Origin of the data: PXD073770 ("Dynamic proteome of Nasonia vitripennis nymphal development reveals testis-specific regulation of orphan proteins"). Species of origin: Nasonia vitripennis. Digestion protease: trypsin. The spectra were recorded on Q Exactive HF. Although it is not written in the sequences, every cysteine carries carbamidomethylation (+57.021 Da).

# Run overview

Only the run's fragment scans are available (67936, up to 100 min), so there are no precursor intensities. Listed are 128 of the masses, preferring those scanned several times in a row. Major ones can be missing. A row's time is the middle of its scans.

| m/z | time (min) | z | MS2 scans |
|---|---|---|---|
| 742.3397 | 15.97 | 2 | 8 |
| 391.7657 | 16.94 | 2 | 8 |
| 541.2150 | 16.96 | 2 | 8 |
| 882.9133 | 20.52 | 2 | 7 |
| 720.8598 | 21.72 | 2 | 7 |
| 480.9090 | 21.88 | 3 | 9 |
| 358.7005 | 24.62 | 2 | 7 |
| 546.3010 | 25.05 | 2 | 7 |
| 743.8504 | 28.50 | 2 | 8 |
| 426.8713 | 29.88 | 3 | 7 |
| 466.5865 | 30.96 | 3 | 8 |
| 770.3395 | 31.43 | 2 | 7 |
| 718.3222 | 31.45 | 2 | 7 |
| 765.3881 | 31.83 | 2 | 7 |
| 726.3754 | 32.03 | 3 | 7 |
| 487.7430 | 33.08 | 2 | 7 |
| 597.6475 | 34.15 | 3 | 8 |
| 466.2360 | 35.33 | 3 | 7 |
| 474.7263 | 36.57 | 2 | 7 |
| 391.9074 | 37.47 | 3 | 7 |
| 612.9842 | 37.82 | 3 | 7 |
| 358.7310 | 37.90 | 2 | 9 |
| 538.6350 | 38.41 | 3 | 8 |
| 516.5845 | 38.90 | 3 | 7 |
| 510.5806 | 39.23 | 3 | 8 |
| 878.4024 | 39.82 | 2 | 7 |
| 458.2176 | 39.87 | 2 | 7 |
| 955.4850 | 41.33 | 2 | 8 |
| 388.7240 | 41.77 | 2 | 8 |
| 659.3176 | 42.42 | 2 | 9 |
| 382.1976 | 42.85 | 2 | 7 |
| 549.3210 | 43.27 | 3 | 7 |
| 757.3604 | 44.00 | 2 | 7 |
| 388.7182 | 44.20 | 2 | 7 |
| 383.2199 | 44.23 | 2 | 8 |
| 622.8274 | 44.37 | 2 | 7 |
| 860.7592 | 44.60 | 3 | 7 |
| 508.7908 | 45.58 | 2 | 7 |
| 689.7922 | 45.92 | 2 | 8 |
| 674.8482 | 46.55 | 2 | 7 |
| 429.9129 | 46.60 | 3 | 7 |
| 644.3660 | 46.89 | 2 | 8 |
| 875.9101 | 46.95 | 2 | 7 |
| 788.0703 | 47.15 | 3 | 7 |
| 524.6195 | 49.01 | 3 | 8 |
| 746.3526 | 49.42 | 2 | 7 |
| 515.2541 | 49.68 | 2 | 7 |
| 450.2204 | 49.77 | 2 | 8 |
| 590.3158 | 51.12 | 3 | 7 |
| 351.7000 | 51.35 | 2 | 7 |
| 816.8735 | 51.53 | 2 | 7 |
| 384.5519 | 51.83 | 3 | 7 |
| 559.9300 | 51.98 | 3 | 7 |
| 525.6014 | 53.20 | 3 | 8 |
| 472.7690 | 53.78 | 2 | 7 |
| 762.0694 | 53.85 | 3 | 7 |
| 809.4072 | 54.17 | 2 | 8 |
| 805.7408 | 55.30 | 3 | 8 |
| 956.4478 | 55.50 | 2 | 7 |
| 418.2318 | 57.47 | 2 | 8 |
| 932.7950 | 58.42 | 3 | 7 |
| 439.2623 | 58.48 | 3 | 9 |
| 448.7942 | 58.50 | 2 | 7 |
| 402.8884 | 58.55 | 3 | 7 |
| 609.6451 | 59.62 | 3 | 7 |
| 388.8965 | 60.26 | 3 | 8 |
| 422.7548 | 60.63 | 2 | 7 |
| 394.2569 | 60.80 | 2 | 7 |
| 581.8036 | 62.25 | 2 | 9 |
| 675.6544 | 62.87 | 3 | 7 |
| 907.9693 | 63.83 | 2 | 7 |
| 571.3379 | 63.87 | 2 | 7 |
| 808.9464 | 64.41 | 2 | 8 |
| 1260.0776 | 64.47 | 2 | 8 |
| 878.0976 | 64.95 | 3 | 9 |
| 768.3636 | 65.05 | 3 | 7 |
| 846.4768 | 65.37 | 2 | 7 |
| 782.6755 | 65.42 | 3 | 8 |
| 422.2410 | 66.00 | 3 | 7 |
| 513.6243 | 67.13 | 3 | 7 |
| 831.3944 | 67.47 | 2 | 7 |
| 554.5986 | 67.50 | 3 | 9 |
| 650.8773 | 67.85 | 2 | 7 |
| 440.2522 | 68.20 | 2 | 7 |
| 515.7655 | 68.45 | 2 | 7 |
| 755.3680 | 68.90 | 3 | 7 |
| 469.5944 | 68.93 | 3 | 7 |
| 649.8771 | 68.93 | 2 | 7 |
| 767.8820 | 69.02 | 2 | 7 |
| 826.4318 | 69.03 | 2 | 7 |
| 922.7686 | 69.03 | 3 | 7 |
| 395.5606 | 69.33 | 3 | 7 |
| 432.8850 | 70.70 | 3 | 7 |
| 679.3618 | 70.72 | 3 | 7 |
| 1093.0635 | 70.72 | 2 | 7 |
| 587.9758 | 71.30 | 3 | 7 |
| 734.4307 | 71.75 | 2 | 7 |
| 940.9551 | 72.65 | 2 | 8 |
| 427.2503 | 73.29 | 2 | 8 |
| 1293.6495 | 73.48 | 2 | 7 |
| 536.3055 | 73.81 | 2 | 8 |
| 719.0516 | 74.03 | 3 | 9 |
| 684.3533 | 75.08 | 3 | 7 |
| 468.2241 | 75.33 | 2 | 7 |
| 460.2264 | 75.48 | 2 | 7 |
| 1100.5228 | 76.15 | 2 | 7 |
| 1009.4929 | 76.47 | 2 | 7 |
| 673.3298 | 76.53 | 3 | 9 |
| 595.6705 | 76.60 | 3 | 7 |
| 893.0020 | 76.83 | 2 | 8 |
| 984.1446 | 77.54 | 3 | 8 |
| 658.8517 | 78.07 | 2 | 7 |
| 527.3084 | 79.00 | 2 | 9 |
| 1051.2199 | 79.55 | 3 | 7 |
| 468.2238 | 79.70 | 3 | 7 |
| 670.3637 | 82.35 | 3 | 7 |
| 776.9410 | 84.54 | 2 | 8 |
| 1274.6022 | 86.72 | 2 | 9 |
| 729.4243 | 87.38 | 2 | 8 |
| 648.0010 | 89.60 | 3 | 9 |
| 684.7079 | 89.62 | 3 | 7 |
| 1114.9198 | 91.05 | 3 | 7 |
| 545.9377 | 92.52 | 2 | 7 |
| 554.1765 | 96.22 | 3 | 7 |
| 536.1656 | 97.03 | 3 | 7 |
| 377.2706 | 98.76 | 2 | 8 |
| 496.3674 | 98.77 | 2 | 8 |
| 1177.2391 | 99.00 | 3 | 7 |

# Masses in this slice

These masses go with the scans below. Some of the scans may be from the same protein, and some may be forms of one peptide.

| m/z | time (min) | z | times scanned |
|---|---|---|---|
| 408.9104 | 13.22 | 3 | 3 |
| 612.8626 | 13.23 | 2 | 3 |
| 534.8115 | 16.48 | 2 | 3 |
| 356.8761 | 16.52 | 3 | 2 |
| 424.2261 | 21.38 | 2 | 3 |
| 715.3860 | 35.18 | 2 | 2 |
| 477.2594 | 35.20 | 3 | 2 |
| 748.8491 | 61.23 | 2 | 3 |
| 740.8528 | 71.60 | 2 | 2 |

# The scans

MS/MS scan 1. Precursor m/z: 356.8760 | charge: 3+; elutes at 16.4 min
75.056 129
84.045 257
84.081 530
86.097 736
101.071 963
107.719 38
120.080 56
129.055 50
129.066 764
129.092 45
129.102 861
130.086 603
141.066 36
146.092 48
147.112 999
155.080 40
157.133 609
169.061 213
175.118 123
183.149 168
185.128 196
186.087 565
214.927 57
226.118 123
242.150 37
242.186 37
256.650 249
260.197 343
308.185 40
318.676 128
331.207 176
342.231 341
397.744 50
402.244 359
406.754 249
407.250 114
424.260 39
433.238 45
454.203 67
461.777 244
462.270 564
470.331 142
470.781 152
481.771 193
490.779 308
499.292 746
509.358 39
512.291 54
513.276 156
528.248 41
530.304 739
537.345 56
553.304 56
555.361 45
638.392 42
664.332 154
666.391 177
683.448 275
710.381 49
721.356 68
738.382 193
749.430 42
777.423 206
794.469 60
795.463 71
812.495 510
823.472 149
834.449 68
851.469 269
Match: AGQEGRPILK (99%)
Protein: Sodium/potassium-transporting ATPase subunit alpha (A0A7M7IQN1)
Matched peaks:
84.045  imm. E-H2O
84.081  imm. K-NH3
86.097  imm. L/I
101.071  a2
129.066  b2
129.102  y1-H2O
130.086  y1-NH3
147.112  y1
186.087  int GQ
242.186  y2-H2O
260.197  y2
342.231  y6^2
397.744  y7-H2O^2
406.754  y7^2
461.777  y8-H2O^2
462.270  y8-NH3^2
470.331  y4
470.781  y8^2
490.779  y9-NH3^2
499.292  y9^2
683.448  y6
795.463  y7-NH3
812.495  y7

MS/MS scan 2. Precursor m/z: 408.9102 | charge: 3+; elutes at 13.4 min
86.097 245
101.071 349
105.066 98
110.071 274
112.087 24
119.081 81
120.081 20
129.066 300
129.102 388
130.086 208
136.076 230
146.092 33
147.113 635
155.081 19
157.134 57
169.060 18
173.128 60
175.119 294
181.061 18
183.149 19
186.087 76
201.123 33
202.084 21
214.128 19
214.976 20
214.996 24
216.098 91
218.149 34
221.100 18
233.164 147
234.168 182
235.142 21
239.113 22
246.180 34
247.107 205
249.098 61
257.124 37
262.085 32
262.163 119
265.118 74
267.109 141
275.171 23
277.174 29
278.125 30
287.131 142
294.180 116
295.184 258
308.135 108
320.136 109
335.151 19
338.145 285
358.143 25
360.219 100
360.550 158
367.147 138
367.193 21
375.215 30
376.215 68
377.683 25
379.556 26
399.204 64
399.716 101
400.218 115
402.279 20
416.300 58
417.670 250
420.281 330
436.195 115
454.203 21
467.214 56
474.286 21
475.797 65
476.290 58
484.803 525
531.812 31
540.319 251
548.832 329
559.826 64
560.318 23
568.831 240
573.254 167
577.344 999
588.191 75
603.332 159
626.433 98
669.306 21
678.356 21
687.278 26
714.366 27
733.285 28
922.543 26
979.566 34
Against scan 1, the neutral mass is about 156.10 Da heavier. The peaks in common include that scan's b2. Moved by the same mass, divided by the ion's charge: scan 1's y2 to 416.300 (y3 here), y4 to 626.433 (y5 here), y6^2 to 420.281 (y7^2 here), y7^2 to 484.803 (y8^2 here), y8^2 to 548.832 (y9^2 here).
Match: AGQEGRPILKR (99%)
Protein: Sodium/potassium-transporting ATPase subunit alpha (A0A7M7IQN1)
Matched peaks:
86.097  imm. L/I
101.071  a2
112.087  imm. R-NH3
129.066  b2
175.119  y1
239.113  b3-H2O
257.124  b3
416.300  y3
420.281  y7^2
475.797  y8-H2O^2
476.290  y8-NH3^2
484.803  y8^2
540.319  y9-NH3^2
548.832  y9^2
568.831  y10-NH3^2
577.344  y10^2
626.433  y5

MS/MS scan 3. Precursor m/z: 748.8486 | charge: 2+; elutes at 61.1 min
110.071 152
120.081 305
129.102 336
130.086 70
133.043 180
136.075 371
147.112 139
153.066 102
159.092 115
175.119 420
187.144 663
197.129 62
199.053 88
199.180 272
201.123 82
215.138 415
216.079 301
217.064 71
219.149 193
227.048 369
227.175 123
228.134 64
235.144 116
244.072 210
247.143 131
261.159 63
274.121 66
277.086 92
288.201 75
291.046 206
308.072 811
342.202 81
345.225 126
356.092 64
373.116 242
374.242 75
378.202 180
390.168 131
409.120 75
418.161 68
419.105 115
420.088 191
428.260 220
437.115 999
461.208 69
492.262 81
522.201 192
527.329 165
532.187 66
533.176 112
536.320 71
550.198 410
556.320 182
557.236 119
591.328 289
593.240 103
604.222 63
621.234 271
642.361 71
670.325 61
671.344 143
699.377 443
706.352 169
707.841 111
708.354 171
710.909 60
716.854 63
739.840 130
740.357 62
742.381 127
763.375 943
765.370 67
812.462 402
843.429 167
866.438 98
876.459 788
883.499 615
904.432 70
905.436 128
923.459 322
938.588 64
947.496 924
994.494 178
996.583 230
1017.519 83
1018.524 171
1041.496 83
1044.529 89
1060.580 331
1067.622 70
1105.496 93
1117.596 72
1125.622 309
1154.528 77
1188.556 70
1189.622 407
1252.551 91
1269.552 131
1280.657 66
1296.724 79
Match: CM[Oxidation]ELALGDVM[Oxidation]GIR (99%)
Protein: Sodium/potassium-transporting ATPase subunit alpha (A0A7M7IQN1)
Matched peaks:
133.043  a1
175.119  y1
244.072  b2-CH4SO
288.201  y2
308.072  b2
345.225  y3
373.116  b3-CH4SO
390.168  int M[Oxidation]EL
409.120  a3
419.105  b3-H2O
428.260  y4-CH4SO
437.115  b3
461.208  int M[Oxidation]ELA
492.262  y4
522.201  a4
527.329  y5-CH4SO
532.187  b4-H2O
550.198  b4
557.236  b5-CH4SO
591.328  y5
593.240  a5
621.234  b5
670.325  b6-CH4SO
699.377  y7-CH4SO
706.352  y6
739.840  p-H2O^2
763.375  y7
812.462  y8-CH4SO
876.459  y8
883.499  y9-CH4SO
947.496  y9
996.583  y10-CH4SO
1060.580  y10
1125.622  y11-CH4SO
1189.622  y11

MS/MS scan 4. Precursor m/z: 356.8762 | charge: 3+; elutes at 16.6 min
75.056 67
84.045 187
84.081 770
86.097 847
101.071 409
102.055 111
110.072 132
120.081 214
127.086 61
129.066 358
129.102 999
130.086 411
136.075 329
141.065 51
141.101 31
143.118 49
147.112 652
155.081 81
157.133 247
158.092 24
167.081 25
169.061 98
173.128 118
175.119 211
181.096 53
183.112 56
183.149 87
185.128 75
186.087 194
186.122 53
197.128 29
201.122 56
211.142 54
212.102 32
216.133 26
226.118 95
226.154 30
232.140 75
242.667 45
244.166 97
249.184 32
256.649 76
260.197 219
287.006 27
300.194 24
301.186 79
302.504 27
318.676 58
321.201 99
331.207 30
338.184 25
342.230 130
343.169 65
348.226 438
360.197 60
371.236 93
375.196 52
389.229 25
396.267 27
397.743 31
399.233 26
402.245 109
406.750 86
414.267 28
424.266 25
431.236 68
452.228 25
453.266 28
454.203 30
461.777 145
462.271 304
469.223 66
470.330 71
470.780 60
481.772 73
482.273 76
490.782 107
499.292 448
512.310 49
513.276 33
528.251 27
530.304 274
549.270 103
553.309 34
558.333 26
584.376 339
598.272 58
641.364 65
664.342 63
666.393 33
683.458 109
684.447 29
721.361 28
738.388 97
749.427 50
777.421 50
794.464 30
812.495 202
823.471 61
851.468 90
Same precursor as scan 1 and at about the same time. Recurring here: that scan's y2, y4, y6, y6^2, y7, y7^2, y8^2 and y9^2.
Match: AGQEGRPILK (99%)
Protein: Sodium/potassium-transporting ATPase subunit alpha (A0A7M7IQN1)
Matched peaks:
84.045  imm. E-H2O
84.081  imm. K-NH3
86.097  imm. L/I
101.071  a2
102.055  imm. E
129.066  b2
129.102  y1-H2O
130.086  y1-NH3
147.112  y1
260.197  y2
342.230  y6^2
343.169  int EGR
397.743  y7-H2O^2
406.750  y7^2
424.266  int GRPI
461.777  y8-H2O^2
462.271  y8-NH3^2
470.330  y4
470.780  y8^2
490.782  y9-NH3^2
499.292  y9^2
683.458  y6
812.495  y7

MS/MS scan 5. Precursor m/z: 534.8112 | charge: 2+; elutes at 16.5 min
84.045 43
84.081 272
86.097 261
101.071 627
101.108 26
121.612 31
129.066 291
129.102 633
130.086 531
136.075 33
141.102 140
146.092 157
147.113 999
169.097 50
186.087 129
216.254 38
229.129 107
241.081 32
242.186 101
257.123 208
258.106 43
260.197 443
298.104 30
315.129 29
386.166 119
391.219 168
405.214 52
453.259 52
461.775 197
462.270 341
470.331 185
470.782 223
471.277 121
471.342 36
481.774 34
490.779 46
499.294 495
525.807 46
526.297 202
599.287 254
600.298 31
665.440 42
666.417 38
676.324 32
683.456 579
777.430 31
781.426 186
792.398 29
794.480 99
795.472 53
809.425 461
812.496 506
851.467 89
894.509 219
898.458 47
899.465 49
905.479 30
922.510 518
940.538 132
The same neutral mass as scan 4, in a different charge state and at about the same time. Recurring here: that scan's b2, y1, y2, y4, y6, y7, y8^2 and y9^2.
Match: AGQEGRPILK (99%)
Protein: Sodium/potassium-transporting ATPase subunit alpha (A0A7M7IQN1)
Matched peaks:
84.045  imm. E-H2O
84.081  imm. K-NH3
86.097  imm. L/I
101.071  a2
101.108  imm. K
129.066  b2
129.102  y1-H2O
130.086  y1-NH3
147.113  y1
186.087  int GQ
229.129  a3
242.186  y2-H2O
257.123  b3
258.106  int QE
260.197  y2
315.129  int GQE
386.166  b4
405.214  b8^2
461.775  y8-H2O^2
462.270  y8-NH3^2
470.331  y4
470.782  y8^2
490.779  y9-NH3^2
499.294  y9^2
525.807  p-H2O^2
526.297  p-NH3^2
599.287  b6
683.456  y6
781.426  a8
792.398  b8-NH3
794.480  y7-H2O
795.472  y7-NH3
809.425  b8
812.496  y7
894.509  a9
905.479  b9-NH3
922.510  b9

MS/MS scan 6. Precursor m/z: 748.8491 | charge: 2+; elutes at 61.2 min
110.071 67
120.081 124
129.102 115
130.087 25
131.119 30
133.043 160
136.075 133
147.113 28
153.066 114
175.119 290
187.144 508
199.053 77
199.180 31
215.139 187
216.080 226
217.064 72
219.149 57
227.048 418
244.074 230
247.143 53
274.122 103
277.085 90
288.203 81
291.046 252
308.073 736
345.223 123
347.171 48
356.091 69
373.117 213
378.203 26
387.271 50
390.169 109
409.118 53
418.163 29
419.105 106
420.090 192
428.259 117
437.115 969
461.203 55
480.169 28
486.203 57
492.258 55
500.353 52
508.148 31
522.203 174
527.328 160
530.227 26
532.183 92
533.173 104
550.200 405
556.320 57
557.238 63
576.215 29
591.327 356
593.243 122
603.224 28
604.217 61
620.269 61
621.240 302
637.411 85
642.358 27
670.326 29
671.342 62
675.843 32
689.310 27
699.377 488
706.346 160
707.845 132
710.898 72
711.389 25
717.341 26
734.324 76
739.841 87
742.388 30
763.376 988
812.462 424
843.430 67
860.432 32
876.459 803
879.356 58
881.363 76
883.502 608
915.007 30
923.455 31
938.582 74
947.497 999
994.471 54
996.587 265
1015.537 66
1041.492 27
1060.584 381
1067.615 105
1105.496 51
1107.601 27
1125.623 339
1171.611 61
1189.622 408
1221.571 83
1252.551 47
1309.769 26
Same precursor as scan 3 and at about the same time. Recurring here: scan 3's y3, y4, y5, y7, y8, y9, y10 and y11.
Match: CM[Oxidation]ELALGDVM[Oxidation]GIR (99%)
Protein: Sodium/potassium-transporting ATPase subunit alpha (A0A7M7IQN1)
Matched peaks:
133.043  a1
175.119  y1
244.074  b2-CH4SO
277.085  int M[Oxidation]E
288.203  y2
308.073  b2
345.223  y3
373.117  b3-CH4SO
390.169  int M[Oxidation]EL
409.118  a3
419.105  b3-H2O
428.259  y4-CH4SO
437.115  b3
461.203  int M[Oxidation]ELA
486.203  b4-CH4SO
492.258  y4
522.203  a4
527.328  y5-CH4SO
532.183  b4-H2O
550.200  b4
557.238  b5-CH4SO
591.327  y5
593.243  a5
603.224  b5-H2O
621.240  b5
642.358  y6-CH4SO
670.326  b6-CH4SO
699.377  y7-CH4SO
734.324  b6
739.841  p-H2O^2
763.376  y7
812.462  y8-CH4SO
876.459  y8
883.502  y9-CH4SO
947.497  y9
996.587  y10-CH4SO
1060.584  y10
1125.623  y11-CH4SO
1171.611  y11-H2O
1189.622  y11

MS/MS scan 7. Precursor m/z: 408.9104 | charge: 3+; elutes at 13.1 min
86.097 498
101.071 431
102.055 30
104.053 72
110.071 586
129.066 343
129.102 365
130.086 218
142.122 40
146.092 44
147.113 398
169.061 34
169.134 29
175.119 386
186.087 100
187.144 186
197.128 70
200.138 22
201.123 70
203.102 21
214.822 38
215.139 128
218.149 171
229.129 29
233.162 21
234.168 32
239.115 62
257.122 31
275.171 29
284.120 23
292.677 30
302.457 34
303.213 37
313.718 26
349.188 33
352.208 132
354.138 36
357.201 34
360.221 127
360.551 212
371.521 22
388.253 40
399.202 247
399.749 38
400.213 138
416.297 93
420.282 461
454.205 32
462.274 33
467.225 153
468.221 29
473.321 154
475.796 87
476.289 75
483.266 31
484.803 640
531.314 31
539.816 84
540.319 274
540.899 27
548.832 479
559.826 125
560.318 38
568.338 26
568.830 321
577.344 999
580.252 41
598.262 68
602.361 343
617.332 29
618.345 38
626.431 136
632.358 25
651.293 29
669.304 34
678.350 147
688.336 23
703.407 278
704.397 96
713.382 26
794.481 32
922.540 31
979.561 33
Same precursor as scan 2 and at about the same time. Shared peaks include scan 2's b3, y1, y3, y5, y7^2, y8^2, y9^2 and y10^2.
Match: AGQEGRPILKR (99%)
Protein: Sodium/potassium-transporting ATPase subunit alpha (A0A7M7IQN1)
Matched peaks:
86.097  imm. L/I
101.071  a2
102.055  imm. E
129.066  b2
175.119  y1
186.087  int GQ
200.138  y3-NH3^2
229.129  a3
239.115  b3-H2O
257.122  b3
303.213  y2
313.718  y5^2
416.297  y3
420.282  y7^2
475.796  y8-H2O^2
476.289  y8-NH3^2
484.803  y8^2
540.319  y9-NH3^2
548.832  y9^2
568.338  y10-H2O^2
568.830  y10-NH3^2
577.344  y10^2
626.431  y5

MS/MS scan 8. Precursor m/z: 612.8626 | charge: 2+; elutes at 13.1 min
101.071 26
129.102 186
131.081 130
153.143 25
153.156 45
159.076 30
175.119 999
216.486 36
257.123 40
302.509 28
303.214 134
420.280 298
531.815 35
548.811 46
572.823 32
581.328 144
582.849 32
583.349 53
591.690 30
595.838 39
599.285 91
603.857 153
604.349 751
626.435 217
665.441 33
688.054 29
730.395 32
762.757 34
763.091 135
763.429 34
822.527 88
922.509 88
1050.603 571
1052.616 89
Same neutral mass as scan 7, in a different charge state and at about the same time. Shared peaks include scan 7's b3, y1, y2, y5 and y7^2.
Match: AGQEGRPILKR (95%)
Protein: Sodium/potassium-transporting ATPase subunit alpha (A0A7M7IQN1)
Matched peaks:
101.071  a2
175.119  y1
257.123  b3
303.214  y2
420.280  y7^2
599.285  b6
603.857  p-H2O^2
604.349  p-NH3^2
626.435  y5
822.527  y7-NH3
922.509  b9
1050.603  b10

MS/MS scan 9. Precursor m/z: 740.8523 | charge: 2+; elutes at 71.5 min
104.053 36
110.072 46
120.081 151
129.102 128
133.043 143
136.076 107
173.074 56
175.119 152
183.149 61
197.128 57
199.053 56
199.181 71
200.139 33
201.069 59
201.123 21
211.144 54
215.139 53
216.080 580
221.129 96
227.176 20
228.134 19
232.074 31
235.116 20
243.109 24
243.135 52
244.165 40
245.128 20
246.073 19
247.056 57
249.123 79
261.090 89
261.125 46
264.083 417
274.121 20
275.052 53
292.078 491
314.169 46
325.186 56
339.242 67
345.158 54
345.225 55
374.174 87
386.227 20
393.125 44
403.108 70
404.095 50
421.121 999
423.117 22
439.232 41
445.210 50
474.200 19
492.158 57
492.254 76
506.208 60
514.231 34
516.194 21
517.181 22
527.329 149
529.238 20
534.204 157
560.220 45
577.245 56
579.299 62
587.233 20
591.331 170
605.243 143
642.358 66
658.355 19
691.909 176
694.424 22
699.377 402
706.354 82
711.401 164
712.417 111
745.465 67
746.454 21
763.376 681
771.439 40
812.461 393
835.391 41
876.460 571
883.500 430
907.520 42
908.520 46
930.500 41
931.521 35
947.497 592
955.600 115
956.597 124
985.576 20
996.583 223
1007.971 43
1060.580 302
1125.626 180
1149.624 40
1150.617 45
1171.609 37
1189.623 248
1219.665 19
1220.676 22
Relative to scan 3, the neutral mass is about 15.99 Da lighter. The peaks in common include that scan's y4, y5, y6, y7, y8, y9, y10 and y11. Shifted by that mass: that scan's b2 to 292.078, b3 to 421.121, b4 to 534.204, b5 to 605.243.
Match: CMELALGDVM[Oxidation]GIR (99%)
Protein: Sodium/potassium-transporting ATPase subunit alpha (A0A7M7IQN1)
Matched peaks:
104.053  imm. M
133.043  a1
175.119  y1
215.139  int EL-CO
243.135  int EL
261.090  int ME
264.083  a2
292.078  b2
314.169  int ELA
345.225  y3
374.174  int MEL
393.125  a3
403.108  b3-H2O
421.121  b3
445.210  int MELA
492.254  y4
506.208  a4
516.194  b4-H2O
527.329  y5-CH4SO
534.204  b4
577.245  a5
587.233  b5-H2O
591.331  y5
605.243  b5
642.358  y6-CH4SO
699.377  y7-CH4SO
706.354  y6
763.376  y7
812.461  y8-CH4SO
876.460  y8
883.500  y9-CH4SO
947.497  y9
996.583  y10-CH4SO
1060.580  y10
1125.626  y11-CH4SO
1171.609  y11-H2O
1189.623  y11

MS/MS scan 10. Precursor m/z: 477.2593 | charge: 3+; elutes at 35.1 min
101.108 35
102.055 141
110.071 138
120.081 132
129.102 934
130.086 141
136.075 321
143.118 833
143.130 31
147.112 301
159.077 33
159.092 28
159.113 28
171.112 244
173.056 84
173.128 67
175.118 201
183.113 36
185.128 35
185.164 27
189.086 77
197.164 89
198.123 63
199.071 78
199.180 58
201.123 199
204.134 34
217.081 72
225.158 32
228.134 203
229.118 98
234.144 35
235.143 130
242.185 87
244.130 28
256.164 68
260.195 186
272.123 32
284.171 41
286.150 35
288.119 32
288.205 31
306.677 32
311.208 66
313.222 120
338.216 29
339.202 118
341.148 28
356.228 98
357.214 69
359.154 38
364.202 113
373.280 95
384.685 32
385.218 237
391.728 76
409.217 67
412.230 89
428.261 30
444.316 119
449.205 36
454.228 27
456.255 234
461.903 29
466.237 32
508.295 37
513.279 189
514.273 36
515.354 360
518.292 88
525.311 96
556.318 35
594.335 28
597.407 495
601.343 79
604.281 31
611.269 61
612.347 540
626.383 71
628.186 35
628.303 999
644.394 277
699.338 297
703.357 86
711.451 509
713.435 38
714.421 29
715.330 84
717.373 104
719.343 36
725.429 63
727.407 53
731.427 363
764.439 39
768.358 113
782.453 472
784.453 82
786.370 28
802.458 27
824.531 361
Match: REVAGDASEAALLK (99%)
Protein: Sodium/potassium-transporting ATPase subunit alpha (A0A7M7IQN1)
Matched peaks:
101.108  imm. K
102.055  imm. E
129.102  y1-H2O
130.086  y1-NH3
147.112  y1
228.134  int VAG
242.185  y2-H2O
256.164  int AAL
260.195  y2
272.123  int EAA
286.150  b2
288.119  int ASE
357.214  y7-H2O^2
359.154  int ASEA
373.280  y3
384.685  b8-H2O^2
385.218  b3
428.261  a4
444.316  y4
449.205  b9-H2O^2
456.255  b4
513.279  b5
514.273  y11-H2O^2
515.354  y5
626.383  y6-H2O
628.303  b6
644.394  y6
699.338  b7
731.427  y7
768.358  b8-H2O
784.453  y8-H2O
786.370  b8
802.458  y8

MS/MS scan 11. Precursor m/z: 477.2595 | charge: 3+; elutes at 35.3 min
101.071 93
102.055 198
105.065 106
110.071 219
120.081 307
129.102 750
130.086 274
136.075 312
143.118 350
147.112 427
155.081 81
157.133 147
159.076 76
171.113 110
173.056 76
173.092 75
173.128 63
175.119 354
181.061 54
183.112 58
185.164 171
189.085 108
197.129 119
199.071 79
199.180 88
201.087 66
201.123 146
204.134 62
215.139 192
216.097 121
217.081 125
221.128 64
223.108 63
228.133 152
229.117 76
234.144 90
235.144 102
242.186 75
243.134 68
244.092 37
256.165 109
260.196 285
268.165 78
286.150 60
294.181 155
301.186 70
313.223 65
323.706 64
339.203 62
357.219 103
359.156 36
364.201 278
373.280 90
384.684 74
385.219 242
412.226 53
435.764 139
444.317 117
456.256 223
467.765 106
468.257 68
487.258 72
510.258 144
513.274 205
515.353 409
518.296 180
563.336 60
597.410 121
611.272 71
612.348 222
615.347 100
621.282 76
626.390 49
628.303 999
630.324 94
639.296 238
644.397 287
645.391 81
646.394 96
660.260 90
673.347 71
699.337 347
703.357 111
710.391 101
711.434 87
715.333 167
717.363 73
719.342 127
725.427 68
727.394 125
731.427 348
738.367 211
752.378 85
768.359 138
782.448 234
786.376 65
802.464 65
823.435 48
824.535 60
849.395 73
The same precursor as scan 10 and at about the same time. Recurring here: that scan's y1, y2, y3, y4, y5, y6, y7 and y8.
Match: REVAGDASEAALLK (99%)
Protein: Sodium/potassium-transporting ATPase subunit alpha (A0A7M7IQN1)
Matched peaks:
102.055  imm. E
129.102  y1-H2O
130.086  y1-NH3
147.112  y1
228.133  int VAG
242.186  y2-H2O
244.092  int AGD
256.165  int AAL
260.196  y2
286.150  b2
357.219  a3
359.156  int ASEA
373.280  y3
384.684  b8-H2O^2
385.219  b3
444.317  y4
456.256  b4
513.274  b5
515.353  y5
611.272  b6-NH3
626.390  y6-H2O
628.303  b6
644.397  y6
699.337  b7
731.427  y7
768.359  b8-H2O
786.376  b8
802.464  y8

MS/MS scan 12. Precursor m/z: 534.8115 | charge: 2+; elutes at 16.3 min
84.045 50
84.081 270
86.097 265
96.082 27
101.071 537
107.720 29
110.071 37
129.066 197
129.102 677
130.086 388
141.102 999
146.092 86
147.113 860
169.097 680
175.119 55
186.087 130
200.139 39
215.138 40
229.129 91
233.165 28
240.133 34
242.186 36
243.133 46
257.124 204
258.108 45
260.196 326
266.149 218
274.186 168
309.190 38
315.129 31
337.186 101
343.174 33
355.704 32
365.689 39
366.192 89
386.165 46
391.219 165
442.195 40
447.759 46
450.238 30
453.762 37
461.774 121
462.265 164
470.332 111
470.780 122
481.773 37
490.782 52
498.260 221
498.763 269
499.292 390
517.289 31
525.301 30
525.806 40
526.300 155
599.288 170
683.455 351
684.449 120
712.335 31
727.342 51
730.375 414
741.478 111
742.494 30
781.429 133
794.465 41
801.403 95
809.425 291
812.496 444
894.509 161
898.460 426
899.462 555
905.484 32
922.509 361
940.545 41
Same precursor as scan 5 and at about the same time. Recurring here: that scan's b9, y1, y2, y4, y6, y7, y8^2 and y9^2.
Match: AGQEGRPILK (99%)
Protein: Sodium/potassium-transporting ATPase subunit alpha (A0A7M7IQN1)
Matched peaks:
84.045  imm. E-H2O
84.081  imm. K-NH3
86.097  imm. L/I
101.071  a2
129.066  b2
129.102  y1-H2O
130.086  y1-NH3
147.113  y1
186.087  int GQ
229.129  a3
242.186  y2-H2O
257.124  b3
258.108  int QE
260.196  y2
315.129  int GQE
343.174  int EGR
386.165  b4
461.774  y8-H2O^2
462.265  y8-NH3^2
470.332  y4
470.780  y8^2
490.782  y9-NH3^2
499.292  y9^2
525.806  p-H2O^2
526.300  p-NH3^2
599.288  b6
683.455  y6
781.429  a8
809.425  b8
812.496  y7
894.509  a9
905.484  b9-NH3
922.509  b9
Probably mixed in: APPAPAASDAAK/2 at m/z 533.78, with b2 169.097, b3 266.149, b4 337.186, y8 730.375, y9 801.403, y10 898.460

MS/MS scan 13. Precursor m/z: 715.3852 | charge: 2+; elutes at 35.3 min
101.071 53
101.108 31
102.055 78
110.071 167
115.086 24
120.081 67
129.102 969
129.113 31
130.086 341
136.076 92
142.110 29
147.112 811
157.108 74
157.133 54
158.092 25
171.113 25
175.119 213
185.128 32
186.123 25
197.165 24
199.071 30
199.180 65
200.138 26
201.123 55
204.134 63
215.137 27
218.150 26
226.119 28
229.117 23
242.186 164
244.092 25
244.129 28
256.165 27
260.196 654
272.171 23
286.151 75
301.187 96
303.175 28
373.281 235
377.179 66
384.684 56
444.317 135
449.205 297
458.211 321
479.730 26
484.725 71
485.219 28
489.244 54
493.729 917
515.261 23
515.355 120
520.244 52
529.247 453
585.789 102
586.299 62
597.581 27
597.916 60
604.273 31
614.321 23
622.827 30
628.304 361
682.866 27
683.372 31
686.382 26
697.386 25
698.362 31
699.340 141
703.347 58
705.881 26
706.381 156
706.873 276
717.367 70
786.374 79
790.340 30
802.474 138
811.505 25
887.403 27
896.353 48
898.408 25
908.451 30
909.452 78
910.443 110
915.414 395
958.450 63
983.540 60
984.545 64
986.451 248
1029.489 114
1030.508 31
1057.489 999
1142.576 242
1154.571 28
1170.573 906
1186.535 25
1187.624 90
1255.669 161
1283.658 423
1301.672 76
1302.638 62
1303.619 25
The same neutral mass as scan 10, at another charge and at about the same time. Recurring here: scan 10's b6, b7, b8, y1, y2, y3, y4 and y5.
Match: REVAGDASEAALLK (99%)
Protein: Sodium/potassium-transporting ATPase subunit alpha (A0A7M7IQN1)
Matched peaks:
101.108  imm. K
102.055  imm. E
129.102  y1-H2O
129.113  a1
130.086  y1-NH3
147.112  y1
157.133  int AL-CO
171.113  int VA
185.128  int AL
201.123  int EV-CO
229.117  int EV
242.186  y2-H2O
244.092  int AGD
256.165  int AAL
260.196  y2
286.151  b2
373.281  y3
384.684  b8-H2O^2
444.317  y4
449.205  b9-H2O^2
458.211  b9^2
484.725  b10-H2O^2
485.219  b10-NH3^2
493.729  b10^2
515.355  y5
520.244  b11-H2O^2
529.247  b11^2
585.789  b12^2
628.304  b6
699.340  b7
706.381  p-H2O^2
706.873  p-NH3^2
786.374  b8
915.414  b9
986.451  b10
1029.489  a11
1057.489  b11
1142.576  a12
1170.573  b12
1255.669  a13
1283.658  b13

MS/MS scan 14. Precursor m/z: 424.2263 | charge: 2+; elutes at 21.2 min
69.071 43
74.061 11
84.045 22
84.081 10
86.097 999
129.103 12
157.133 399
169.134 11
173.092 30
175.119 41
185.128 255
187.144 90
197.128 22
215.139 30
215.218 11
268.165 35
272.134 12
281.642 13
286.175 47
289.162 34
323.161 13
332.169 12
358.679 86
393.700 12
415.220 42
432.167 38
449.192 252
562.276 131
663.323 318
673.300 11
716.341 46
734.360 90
Match: IATLCNR (99%)
Protein: Sodium/potassium-transporting ATPase subunit alpha (A0A7M7IQN1)
Matched peaks:
74.061  imm. T
86.097  imm. L/I
157.133  a2
173.092  int AT
175.119  y1
185.128  b2
187.144  int TL-CO
197.128  int TL-H2O
215.139  int TL
268.165  b3-H2O
272.134  y2-NH3
281.642  y4^2
286.175  b3
289.162  y2
323.161  y5-H2O^2
332.169  y5^2
358.679  y6-H2O^2
415.220  p-H2O^2
432.167  y3-NH3
449.192  y3
562.276  y4
663.323  y5
734.360  y6

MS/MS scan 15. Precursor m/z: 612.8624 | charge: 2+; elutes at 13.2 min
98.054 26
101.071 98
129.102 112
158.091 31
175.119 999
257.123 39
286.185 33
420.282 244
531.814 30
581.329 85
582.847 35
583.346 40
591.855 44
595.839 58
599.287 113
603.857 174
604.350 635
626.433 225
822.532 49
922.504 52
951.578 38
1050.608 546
Same precursor as scan 8 and at about the same time. Shared peaks include that scan's b3, b6, b9, b10, y1, y5 and y7^2.
Match: AGQEGRPILKR (99%)
Protein: Sodium/potassium-transporting ATPase subunit alpha (A0A7M7IQN1)
Matched peaks:
101.071  a2
158.091  y1-NH3
175.119  y1
257.123  b3
286.185  y2-NH3
420.282  y7^2
599.287  b6
603.857  p-H2O^2
604.350  p-NH3^2
626.433  y5
822.532  y7-NH3
922.504  b9
951.578  y8-NH3
1050.608  b10

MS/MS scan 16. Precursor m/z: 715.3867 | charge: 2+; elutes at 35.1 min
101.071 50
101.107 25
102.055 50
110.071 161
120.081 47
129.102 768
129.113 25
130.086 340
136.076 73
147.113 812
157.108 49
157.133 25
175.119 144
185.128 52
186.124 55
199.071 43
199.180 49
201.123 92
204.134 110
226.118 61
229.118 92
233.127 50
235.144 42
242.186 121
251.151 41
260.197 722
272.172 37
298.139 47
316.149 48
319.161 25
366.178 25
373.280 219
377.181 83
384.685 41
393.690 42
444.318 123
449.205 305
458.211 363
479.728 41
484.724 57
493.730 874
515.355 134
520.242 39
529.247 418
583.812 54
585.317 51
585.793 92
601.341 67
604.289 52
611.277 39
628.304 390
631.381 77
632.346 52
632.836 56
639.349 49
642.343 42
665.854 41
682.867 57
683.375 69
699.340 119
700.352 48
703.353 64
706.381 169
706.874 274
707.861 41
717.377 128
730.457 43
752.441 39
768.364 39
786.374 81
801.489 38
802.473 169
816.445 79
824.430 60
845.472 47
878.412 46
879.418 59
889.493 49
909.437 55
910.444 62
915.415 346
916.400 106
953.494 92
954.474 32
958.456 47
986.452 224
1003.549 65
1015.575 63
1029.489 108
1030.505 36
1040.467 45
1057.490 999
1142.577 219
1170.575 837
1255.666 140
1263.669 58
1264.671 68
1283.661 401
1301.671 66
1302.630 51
Same neutral mass as scan 11, at another charge and at about the same time. Recurring here: that scan's b7, b8, y1, y2, y3, y4, y5 and y8.
Match: REVAGDASEAALLK (99%)
Protein: Sodium/potassium-transporting ATPase subunit alpha (A0A7M7IQN1)
Matched peaks:
101.107  imm. K
102.055  imm. E
129.102  y1-H2O
129.113  a1
130.086  y1-NH3
147.113  y1
157.133  int AL-CO
185.128  int AL
201.123  int EV-CO
229.118  int EV
242.186  y2-H2O
260.197  y2
373.280  y3
384.685  b8-H2O^2
393.690  b8^2
444.318  y4
449.205  b9-H2O^2
458.211  b9^2
484.724  b10-H2O^2
493.730  b10^2
515.355  y5
520.242  b11-H2O^2
529.247  b11^2
585.793  b12^2
611.277  b6-NH3
628.304  b6
699.340  b7
706.381  p-H2O^2
706.874  p-NH3^2
768.364  b8-H2O
786.374  b8
802.473  y8
915.415  b9
958.456  a10
986.452  b10
1029.489  a11
1040.467  b11-NH3
1057.490  b11
1142.577  a12
1170.575  b12
1255.666  a13
1283.661  b13
Probably mixed in: TGHAQPQGTPYSDAVSQLRK/3 at m/z 714.36, with y6 730.457, y7 801.489, b9 878.412, y9 1003.549, y11 1263.669

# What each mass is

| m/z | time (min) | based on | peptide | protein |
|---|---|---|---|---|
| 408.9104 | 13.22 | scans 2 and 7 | AGQEGRPILKR | Sodium/potassium-transporting ATPase subunit alpha (A0A7M7IQN1) |
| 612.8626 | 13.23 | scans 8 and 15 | AGQEGRPILKR | Sodium/potassium-transporting ATPase subunit alpha (A0A7M7IQN1) |
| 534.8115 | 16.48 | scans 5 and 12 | AGQEGRPILK | Sodium/potassium-transporting ATPase subunit alpha (A0A7M7IQN1) |
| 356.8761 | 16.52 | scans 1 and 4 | AGQEGRPILK | Sodium/potassium-transporting ATPase subunit alpha (A0A7M7IQN1) |
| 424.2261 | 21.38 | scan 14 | IATLCNR | Sodium/potassium-transporting ATPase subunit alpha (A0A7M7IQN1) |
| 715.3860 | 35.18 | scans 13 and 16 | REVAGDASEAALLK | Sodium/potassium-transporting ATPase subunit alpha (A0A7M7IQN1) |
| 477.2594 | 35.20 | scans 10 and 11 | REVAGDASEAALLK | Sodium/potassium-transporting ATPase subunit alpha (A0A7M7IQN1) |
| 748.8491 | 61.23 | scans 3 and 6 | CM[Oxidation]ELALGDVM[Oxidation]GIR | Sodium/potassium-transporting ATPase subunit alpha (A0A7M7IQN1) |
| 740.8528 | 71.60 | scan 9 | CMELALGDVM[Oxidation]GIR | Sodium/potassium-transporting ATPase subunit alpha (A0A7M7IQN1) |

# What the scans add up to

- Scans 1, 2, 3, 4, 5, 6, 7, 8, 9, 10, 11, 12, 13, 14, 15 and 16: 5 peptides of Sodium/potassium-transporting ATPase subunit alpha (A0A7M7IQN1). These scans cover residues 445-451 and 456-492 of its 1044 residues.